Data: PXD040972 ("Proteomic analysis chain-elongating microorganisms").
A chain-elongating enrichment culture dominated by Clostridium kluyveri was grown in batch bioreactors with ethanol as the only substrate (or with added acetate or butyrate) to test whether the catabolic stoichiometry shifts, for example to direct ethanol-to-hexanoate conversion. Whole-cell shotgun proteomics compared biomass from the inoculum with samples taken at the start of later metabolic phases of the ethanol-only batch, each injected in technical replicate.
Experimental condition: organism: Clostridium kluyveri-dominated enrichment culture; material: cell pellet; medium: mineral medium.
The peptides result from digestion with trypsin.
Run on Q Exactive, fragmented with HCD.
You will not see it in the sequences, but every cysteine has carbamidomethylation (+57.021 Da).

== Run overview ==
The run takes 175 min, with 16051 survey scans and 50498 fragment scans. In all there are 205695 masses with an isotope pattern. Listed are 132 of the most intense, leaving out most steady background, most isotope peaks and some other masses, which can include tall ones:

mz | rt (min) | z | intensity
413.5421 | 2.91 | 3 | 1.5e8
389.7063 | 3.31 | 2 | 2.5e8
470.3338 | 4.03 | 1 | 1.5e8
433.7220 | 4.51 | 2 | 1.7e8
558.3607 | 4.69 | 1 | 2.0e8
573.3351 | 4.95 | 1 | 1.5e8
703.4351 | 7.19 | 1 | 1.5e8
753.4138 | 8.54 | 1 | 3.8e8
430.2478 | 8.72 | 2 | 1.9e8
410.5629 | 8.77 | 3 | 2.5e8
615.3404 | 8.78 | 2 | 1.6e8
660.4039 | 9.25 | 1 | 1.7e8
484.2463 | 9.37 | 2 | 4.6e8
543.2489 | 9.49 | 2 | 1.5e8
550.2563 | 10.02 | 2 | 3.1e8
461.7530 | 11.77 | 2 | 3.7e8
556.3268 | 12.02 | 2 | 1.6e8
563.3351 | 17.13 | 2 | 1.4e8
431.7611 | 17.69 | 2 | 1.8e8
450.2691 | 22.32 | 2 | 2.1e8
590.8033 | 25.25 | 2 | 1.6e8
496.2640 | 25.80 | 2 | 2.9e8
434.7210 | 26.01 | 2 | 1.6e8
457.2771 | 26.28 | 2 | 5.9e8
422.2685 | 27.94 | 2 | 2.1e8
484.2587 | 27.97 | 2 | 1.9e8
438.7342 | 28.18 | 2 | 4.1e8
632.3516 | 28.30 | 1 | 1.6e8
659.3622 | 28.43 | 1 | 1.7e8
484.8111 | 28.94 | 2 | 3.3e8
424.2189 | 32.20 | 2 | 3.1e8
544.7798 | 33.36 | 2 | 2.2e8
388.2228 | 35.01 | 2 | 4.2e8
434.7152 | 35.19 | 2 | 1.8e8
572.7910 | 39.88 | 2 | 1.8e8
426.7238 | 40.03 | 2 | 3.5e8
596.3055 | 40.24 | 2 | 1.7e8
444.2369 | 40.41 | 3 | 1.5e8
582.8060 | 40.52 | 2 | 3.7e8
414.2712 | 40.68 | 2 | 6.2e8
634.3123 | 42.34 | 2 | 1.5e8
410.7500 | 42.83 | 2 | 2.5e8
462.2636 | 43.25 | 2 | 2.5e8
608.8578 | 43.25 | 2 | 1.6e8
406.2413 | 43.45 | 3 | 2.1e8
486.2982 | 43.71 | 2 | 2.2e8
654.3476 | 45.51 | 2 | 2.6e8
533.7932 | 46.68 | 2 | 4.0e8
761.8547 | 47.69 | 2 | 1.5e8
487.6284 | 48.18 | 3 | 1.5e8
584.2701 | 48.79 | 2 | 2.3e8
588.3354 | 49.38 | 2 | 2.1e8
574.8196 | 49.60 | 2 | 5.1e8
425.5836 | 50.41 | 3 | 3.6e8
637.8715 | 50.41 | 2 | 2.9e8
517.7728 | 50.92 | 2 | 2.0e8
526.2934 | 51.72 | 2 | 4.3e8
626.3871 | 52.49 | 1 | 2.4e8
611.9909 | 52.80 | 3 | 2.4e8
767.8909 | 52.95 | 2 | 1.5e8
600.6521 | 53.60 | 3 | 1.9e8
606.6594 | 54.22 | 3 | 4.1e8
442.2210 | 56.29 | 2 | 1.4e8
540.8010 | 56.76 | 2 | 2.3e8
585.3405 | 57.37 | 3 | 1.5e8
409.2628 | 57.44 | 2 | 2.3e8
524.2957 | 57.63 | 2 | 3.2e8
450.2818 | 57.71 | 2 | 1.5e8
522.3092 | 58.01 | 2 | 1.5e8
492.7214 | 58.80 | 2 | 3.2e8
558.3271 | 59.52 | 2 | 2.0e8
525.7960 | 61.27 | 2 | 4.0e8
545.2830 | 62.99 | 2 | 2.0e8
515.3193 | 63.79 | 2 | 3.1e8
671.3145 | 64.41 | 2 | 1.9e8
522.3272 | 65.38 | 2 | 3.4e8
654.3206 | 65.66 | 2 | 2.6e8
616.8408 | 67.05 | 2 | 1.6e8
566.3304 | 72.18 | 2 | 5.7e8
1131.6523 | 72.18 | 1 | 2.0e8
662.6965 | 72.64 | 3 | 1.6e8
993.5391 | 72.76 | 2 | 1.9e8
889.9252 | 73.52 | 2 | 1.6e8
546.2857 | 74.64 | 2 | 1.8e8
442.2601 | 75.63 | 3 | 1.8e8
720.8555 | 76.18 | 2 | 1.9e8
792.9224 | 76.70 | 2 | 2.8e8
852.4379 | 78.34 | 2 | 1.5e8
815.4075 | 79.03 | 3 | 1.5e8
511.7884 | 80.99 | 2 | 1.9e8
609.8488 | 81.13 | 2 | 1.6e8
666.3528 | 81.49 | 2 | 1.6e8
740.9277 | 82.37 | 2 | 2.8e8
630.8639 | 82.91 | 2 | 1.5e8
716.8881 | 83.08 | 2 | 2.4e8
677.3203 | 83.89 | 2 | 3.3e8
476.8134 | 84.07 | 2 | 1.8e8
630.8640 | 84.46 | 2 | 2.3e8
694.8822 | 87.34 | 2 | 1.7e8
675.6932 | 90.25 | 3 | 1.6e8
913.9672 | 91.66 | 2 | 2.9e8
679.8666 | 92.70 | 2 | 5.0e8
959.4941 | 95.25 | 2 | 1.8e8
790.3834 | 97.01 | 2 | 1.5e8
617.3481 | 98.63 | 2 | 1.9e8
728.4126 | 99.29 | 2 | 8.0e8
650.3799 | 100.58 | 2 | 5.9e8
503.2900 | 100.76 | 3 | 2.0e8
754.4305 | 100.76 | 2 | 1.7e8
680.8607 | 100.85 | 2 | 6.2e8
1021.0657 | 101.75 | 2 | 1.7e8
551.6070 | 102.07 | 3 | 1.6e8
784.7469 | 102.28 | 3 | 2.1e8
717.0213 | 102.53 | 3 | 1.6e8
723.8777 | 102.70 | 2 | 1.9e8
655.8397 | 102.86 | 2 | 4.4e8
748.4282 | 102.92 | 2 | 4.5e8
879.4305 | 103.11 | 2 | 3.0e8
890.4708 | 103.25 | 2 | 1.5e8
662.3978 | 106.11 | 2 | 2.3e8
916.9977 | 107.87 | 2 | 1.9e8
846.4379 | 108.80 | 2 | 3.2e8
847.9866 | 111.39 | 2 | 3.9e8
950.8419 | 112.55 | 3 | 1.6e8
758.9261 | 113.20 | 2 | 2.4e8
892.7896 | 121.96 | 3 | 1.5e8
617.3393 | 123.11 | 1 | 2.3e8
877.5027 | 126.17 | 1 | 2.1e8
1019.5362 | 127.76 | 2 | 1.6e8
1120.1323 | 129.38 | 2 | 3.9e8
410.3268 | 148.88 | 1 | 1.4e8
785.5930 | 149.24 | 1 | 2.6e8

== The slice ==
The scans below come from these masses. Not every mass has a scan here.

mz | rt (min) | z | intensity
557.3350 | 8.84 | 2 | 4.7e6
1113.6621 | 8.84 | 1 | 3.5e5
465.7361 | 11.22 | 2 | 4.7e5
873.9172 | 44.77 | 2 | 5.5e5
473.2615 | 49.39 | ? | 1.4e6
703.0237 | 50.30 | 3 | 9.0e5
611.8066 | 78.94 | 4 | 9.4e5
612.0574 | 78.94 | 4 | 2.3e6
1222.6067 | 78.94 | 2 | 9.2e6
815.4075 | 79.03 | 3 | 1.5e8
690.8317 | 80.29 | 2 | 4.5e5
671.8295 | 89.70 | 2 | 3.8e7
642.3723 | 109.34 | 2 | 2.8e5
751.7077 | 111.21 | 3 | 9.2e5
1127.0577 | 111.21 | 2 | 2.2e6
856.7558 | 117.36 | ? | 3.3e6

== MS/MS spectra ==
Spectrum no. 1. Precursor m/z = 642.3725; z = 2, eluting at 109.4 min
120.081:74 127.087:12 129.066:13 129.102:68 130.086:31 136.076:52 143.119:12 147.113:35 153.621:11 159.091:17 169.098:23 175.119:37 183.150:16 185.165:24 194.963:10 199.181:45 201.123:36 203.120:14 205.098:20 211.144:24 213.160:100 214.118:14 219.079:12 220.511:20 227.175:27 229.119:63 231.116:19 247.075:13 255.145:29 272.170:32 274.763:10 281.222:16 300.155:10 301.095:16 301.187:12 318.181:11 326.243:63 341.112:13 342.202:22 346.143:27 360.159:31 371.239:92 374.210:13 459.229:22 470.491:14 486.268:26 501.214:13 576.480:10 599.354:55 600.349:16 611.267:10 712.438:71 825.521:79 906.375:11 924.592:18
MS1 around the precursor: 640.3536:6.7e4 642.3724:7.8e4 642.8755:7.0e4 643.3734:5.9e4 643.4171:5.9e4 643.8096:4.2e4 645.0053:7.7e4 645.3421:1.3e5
What it could be:
  IDMVLLIDVPR	0.99
Fragment annotation: 175.12 y1, 201.12 a2, 229.12 b2, 255.15 y2-NH3, 272.17 y2, 326.24 int VLL, 342.20 int LID, 346.14 int DMV, 360.16 b3, 371.24 y3, 459.23 b4, 486.27 y4, 599.35 y5, 712.44 y6, 825.52 y7, 924.59 y8

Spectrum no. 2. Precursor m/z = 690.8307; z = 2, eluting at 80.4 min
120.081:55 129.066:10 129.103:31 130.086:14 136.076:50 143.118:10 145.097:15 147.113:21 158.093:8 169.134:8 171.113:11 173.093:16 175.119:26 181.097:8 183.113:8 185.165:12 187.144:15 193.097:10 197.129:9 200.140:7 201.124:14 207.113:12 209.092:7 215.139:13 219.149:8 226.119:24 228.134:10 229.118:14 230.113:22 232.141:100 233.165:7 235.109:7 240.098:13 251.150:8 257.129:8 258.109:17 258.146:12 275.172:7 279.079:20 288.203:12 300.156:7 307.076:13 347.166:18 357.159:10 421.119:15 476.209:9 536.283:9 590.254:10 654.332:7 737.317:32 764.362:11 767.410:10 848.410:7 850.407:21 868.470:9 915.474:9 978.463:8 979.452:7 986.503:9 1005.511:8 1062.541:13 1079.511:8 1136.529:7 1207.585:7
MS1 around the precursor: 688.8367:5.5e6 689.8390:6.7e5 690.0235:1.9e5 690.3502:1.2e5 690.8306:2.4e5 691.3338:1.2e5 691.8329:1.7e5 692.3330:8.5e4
What it could be:
  LGMTQIFNEN[+0.9840]GR	0.99
Fragment annotation: 120.08 imm. F, 143.12 a2, 158.09 y1-NH3, 171.11 b2, 175.12 y1, 232.14 y2, 347.17 y3, 476.21 y4, 590.25 y5, 737.32 y6, 850.41 y7, 978.46 y8, 1079.51 y9

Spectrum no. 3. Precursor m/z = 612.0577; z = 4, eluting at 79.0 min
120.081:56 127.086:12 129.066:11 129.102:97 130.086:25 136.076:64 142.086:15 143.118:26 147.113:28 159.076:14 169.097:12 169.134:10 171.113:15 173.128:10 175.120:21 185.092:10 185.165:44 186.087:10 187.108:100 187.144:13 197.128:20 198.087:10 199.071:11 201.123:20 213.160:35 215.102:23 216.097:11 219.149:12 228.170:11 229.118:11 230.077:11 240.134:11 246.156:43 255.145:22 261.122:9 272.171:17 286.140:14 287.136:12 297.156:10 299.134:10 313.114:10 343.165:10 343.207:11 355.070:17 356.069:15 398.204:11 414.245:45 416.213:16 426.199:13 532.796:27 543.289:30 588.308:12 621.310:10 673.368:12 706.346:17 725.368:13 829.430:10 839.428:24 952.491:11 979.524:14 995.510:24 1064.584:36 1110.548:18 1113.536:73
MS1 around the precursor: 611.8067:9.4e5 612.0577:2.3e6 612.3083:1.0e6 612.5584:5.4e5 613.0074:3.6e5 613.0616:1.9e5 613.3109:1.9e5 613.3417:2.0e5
What it could be:
  DVTGQSVTTGGTVKPYFYEAAPR selected as M+1	0.90
Fragment annotation: 120.08 imm. F, 136.08 imm. Y, 175.12 y1, 187.11 a2, 198.09 int TGG-H2O, 215.10 b2, 216.10 int TGG, 240.13 int AAP, 255.15 y2-NH3, 272.17 y2, 287.14 int TGQ, 343.21 y3, 414.25 y4, 416.21 int QSVT, 543.29 y5, 706.35 y6, 1113.54 y9

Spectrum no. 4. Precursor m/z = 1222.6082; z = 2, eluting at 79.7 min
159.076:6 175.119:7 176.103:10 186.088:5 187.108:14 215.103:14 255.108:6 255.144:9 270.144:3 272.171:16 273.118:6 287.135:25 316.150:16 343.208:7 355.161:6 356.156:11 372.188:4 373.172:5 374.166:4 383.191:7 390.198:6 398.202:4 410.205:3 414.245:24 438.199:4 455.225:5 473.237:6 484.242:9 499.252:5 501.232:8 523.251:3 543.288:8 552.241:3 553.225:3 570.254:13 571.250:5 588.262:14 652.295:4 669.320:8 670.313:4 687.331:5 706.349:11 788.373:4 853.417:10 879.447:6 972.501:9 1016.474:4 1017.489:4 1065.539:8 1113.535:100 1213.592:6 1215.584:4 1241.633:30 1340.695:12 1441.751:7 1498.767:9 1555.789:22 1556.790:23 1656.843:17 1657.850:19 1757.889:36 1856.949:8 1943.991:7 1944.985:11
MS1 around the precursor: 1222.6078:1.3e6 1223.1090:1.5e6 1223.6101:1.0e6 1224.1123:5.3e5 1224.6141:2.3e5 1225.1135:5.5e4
What it could be:
  DVTGQSVTTGGTVKPYFYEAAPR	0.99
Fragment annotation: 159.08 int TG, 175.12 y1, 186.09 int GQ, 187.11 a2, 215.10 b2, 255.11 int GQS-H2O, 255.14 y2-NH3, 272.17 y2, 273.12 int GQS, 287.14 int TGQ, 316.15 b3, 343.21 y3, 355.16 b4-H2O, 372.19 int GQSV, 373.17 b4, 374.17 int TGQS, 414.25 y4, 473.24 a5, 501.23 b5, 543.29 y5, 570.25 b6-H2O, 588.26 b6, 669.32 b7-H2O, 687.33 b7, 706.35 y6, 788.37 b8, 853.42 y7, 879.45 y16^2, 972.50 y18^2, 1016.47 y8, 1113.54 y9, 1213.59 prec-H2O^2, 1241.63 y10, 1340.70 y11, 1441.75 y12, 1498.77 y13, 1555.79 y14, 1556.79 y14 iso1, 1656.84 y15, 1657.85 y15 iso1, 1757.89 y16, 1856.95 y17, 1943.99 y18, 1944.99 y18 iso1

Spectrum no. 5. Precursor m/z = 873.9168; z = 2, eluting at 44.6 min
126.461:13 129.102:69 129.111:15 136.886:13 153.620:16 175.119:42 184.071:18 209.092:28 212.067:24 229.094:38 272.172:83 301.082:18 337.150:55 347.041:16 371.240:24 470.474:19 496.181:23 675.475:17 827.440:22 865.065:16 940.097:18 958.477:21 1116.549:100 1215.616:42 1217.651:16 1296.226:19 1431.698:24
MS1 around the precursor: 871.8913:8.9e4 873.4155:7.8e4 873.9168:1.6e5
What it could be:
  NNSGGTVGTMNNEVVPR selected as M+1	0.99
Fragment annotation: 175.12 y1, 212.07 b2-NH3, 229.09 b2, 272.17 y2, 371.24 y3, 827.44 y7, 958.48 y8, 1116.55 y10, 1215.62 y11

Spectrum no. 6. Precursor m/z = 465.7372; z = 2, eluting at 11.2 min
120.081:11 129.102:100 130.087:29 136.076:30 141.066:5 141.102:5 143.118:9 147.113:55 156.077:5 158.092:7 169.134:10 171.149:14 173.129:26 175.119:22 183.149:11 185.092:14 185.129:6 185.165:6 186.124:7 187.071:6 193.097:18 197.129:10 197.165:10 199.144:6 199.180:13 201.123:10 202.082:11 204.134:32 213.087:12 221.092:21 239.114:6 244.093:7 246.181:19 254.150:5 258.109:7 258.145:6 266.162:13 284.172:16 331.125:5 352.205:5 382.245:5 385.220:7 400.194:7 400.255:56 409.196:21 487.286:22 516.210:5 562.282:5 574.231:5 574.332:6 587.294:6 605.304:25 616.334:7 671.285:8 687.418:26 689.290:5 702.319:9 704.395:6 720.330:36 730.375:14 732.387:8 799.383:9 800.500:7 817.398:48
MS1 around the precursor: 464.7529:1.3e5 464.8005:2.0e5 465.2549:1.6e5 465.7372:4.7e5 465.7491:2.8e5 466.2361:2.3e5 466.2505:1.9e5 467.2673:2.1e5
What it could be:
  LPDGYTHK	0.99
Fragment annotation: 129.10 y1-H2O, 130.09 y1-NH3, 136.08 imm. Y, 147.11 y1, 183.15 a2, 266.16 y2-H2O, 284.17 y2, 385.22 y3, 400.19 y7-H2O^2, 409.20 y7^2, 587.29 y5-H2O, 605.30 y5, 702.32 y6-H2O, 720.33 y6

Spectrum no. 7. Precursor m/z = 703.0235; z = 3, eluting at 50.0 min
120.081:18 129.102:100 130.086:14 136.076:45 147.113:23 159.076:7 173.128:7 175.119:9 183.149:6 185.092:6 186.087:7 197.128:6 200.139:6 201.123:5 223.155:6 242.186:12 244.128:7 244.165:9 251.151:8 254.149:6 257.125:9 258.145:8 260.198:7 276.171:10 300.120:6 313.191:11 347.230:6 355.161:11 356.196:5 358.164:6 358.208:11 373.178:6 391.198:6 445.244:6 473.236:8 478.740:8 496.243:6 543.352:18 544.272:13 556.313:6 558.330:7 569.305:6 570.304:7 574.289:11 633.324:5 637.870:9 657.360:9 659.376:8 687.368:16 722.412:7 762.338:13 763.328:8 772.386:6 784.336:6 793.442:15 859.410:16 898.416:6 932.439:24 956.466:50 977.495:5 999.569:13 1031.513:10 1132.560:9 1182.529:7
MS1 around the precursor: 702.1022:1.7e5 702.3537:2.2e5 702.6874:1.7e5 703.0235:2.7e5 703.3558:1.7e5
What it could be:
  LKSGISNYNATPSDIADNPK selected as M+2	0.99
Fragment annotation: 129.10 y1-H2O, 130.09 y1-NH3, 136.08 imm. Y, 147.11 y1, 242.19 b2, 244.17 y2, 258.15 int SGI, 300.12 int PSD, 358.21 y3, 473.24 y4, 478.74 y9^2, 544.27 y5, 657.36 y6, 772.39 y7, 859.41 y8, 932.44 y18^2, 956.47 y9, 977.50 b9, 1031.51 b10-NH3, 1132.56 b11-NH3

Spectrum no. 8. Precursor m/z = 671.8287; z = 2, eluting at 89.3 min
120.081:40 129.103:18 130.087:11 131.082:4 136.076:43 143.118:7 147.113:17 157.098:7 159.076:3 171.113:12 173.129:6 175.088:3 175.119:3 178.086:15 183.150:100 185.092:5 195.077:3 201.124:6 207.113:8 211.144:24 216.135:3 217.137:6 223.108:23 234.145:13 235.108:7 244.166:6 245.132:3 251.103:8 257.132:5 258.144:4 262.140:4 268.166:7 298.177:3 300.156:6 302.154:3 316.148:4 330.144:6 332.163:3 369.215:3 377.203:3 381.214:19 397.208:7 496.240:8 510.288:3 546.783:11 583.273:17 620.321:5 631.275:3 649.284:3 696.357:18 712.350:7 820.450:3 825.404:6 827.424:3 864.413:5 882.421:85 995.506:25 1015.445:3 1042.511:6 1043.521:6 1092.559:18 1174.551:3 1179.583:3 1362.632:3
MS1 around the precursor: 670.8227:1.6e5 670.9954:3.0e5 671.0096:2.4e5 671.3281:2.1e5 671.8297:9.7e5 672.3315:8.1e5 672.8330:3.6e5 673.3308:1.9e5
What it could be:
  YSPIGELSDFSK	0.99
Fragment annotation: 120.08 imm. F, 129.10 y1-H2O, 130.09 y1-NH3, 136.08 imm. Y, 143.12 int IG-CO, 147.11 y1, 157.10 int SP-CO, 171.11 int IG, 173.13 int LS-CO, 183.15 int PI-CO, 185.09 int SP, 201.12 int LS, 207.11 int FS-CO, 211.14 int PI, 216.14 y2-H2O, 223.11 a2, 234.15 y2, 235.11 int FS, 251.10 b2, 268.17 int PIG, 298.18 int SPI, 300.16 int IGE, 316.15 int LSD, 330.14 b3-H2O, 381.21 y3, 397.21 int PIGE, 496.24 y4, 546.78 y10^2, 583.27 y5, 696.36 y6, 825.40 y7, 864.41 y8-H2O, 882.42 y8, 995.51 y9, 1092.56 y10, 1179.58 y11

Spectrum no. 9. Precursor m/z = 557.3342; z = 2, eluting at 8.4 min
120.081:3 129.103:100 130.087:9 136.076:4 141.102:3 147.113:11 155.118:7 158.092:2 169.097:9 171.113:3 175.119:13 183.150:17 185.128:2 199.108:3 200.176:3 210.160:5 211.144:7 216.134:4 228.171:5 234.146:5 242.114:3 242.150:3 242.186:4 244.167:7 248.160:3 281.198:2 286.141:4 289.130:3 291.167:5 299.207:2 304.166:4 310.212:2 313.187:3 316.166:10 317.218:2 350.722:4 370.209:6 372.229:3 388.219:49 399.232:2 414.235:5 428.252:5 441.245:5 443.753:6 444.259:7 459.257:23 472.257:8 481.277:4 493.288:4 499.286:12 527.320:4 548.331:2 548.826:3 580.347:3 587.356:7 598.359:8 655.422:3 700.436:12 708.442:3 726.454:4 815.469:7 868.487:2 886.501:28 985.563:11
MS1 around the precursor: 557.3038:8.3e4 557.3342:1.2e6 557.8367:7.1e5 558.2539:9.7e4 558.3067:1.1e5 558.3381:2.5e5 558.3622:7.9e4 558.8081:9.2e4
What it could be:
  KVADLKAPGSK	0.99
Fragment annotation: 129.10 y1-H2O, 130.09 y1-NH3, 141.10 int AP-CO, 147.11 y1, 169.10 int AP, 171.11 int VA, 200.18 a2, 210.16 b2-H2O, 211.14 b2-NH3, 216.13 y2-H2O, 228.17 b2, 234.15 y2, 242.11 int PGS, 242.19 int LK, 281.20 b3-H2O, 286.14 int VAD, 291.17 y3, 299.21 b3, 350.72 y7^2, 370.21 y4-H2O, 388.22 y4, 399.23 y8-H2O^2, 414.24 b4, 428.25 int ADLK, 441.25 y5-H2O, 443.75 y9^2, 459.26 y5, 493.29 y10^2, 527.32 b5, 548.33 prec-H2O^2, 548.83 prec-NH3^2, 587.36 y6, 700.44 y7, 708.44 b7-H2O, 726.45 b7, 815.47 y8, 868.49 y9-H2O, 886.50 y9, 985.56 y10

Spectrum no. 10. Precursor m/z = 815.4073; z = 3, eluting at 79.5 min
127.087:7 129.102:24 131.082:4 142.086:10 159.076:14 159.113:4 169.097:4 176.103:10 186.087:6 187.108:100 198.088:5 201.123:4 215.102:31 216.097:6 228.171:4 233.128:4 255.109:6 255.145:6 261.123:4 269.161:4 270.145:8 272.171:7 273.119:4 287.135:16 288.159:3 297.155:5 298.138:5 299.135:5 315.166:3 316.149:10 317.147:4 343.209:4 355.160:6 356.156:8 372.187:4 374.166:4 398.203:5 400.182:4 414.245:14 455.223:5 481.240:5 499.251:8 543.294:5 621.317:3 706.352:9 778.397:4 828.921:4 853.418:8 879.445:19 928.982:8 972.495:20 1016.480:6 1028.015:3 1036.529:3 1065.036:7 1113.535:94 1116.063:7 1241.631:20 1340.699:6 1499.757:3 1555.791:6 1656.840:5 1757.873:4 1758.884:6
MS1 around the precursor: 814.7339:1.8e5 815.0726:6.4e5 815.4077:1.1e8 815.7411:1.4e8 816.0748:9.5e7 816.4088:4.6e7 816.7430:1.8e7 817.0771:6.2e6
Same neutral mass as scan 4, at another charge and at about the same time. The peaks in common include scan 4's y9, y10, y11, y14, y15, y16, y16^2 and y18^2.
What it could be:
  DVTGQSVTTGGTVKPYFYEAAPR	0.99
Fragment annotation: 131.08 int TG-CO, 159.08 int TG, 169.10 int AP, 186.09 int GQ, 187.11 a2, 198.09 int QS-H2O, 201.12 int VT, 215.10 b2, 216.10 int QS, 228.17 int VK, 233.13 int PY-CO, 255.11 int GQS-H2O, 255.15 y2-NH3, 261.12 int PY, 272.17 y2, 273.12 int GQS, 287.14 int TGQ, 288.16 a3, 297.16 int QSV-H2O, 298.14 b3-H2O, 315.17 int QSV, 316.15 b3, 317.15 int TTGG, 343.21 y3, 355.16 b4-H2O, 372.19 int GQSV, 374.17 int TGQS, 414.25 y4, 543.29 y5, 621.32 y10^2, 706.35 y6, 778.40 y14^2, 828.92 y15^2, 853.42 y7, 879.45 y16^2, 928.98 y17^2, 972.50 y18^2, 1016.48 y8, 1028.02 y19-NH3^2, 1036.53 y19^2, 1065.04 y20^2, 1113.54 y9, 1241.63 y10, 1340.70 y11, 1555.79 y14, 1656.84 y15, 1757.87 y16, 1758.88 y16 iso1

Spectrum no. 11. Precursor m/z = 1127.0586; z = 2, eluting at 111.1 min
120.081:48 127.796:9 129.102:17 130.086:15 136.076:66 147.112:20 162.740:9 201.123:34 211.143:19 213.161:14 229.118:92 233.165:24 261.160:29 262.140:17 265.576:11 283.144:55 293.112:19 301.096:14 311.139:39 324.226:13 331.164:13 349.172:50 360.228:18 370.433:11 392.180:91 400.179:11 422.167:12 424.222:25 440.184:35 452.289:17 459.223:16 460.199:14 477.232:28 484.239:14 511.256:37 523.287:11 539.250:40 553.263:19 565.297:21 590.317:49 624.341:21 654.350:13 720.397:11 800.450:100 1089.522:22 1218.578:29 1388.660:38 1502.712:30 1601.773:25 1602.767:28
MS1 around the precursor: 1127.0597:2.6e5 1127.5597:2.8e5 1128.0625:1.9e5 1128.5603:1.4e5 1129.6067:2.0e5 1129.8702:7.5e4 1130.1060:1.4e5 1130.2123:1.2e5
What it could be:
  VEYFIVNGLECEPLLQSDK	0.99
Fragment annotation: 120.08 imm. F, 129.10 y1-H2O, 130.09 y1-NH3, 136.08 imm. Y, 147.11 y1, 201.12 a2, 211.14 int PL, 213.16 int IV, 229.12 b2, 233.17 int FI-CO, 261.16 int FI, 262.14 y2, 283.14 int YF-CO, 293.11 int EY, 311.14 int YF, 324.23 int PLL, 331.16 y3-H2O, 349.17 y3, 360.23 int FIV, 392.18 b3, 422.17 int EYF-H2O, 424.22 int YFI, 440.18 int EYF, 452.29 int PLLQ, 459.22 y4-H2O, 460.20 y4-NH3, 477.23 y4, 511.26 a4, 523.29 int YFIV, 539.25 b4, 553.26 int EYFI, 590.32 y5, 800.45 y7, 1089.52 y9, 1218.58 y10, 1388.66 y12, 1502.71 y13, 1601.77 y14, 1602.77 y14 iso1

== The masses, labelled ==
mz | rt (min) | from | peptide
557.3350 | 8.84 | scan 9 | KVADLKAPGSK
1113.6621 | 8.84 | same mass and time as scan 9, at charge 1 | KVADLKAPGSK
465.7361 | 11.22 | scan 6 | LPDGYTHK
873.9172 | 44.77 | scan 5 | NNSGGTVGTMNNEVVPR selected as M+1
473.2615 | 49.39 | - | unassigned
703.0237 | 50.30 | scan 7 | LKSGISNYNATPSDIADNPK selected as M+2
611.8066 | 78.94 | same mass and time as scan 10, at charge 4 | DVTGQSVTTGGTVKPYFYEAAPR
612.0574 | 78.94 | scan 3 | DVTGQSVTTGGTVKPYFYEAAPR selected as M+1
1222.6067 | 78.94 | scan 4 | DVTGQSVTTGGTVKPYFYEAAPR
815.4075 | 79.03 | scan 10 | DVTGQSVTTGGTVKPYFYEAAPR
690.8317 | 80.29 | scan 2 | LGMTQIFNEN[+0.9840]GR
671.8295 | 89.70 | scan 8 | YSPIGELSDFSK
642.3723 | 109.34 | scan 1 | IDMVLLIDVPR
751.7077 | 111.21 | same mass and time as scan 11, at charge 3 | VEYFIVNGLECEPLLQSDK
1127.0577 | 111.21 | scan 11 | VEYFIVNGLECEPLLQSDK
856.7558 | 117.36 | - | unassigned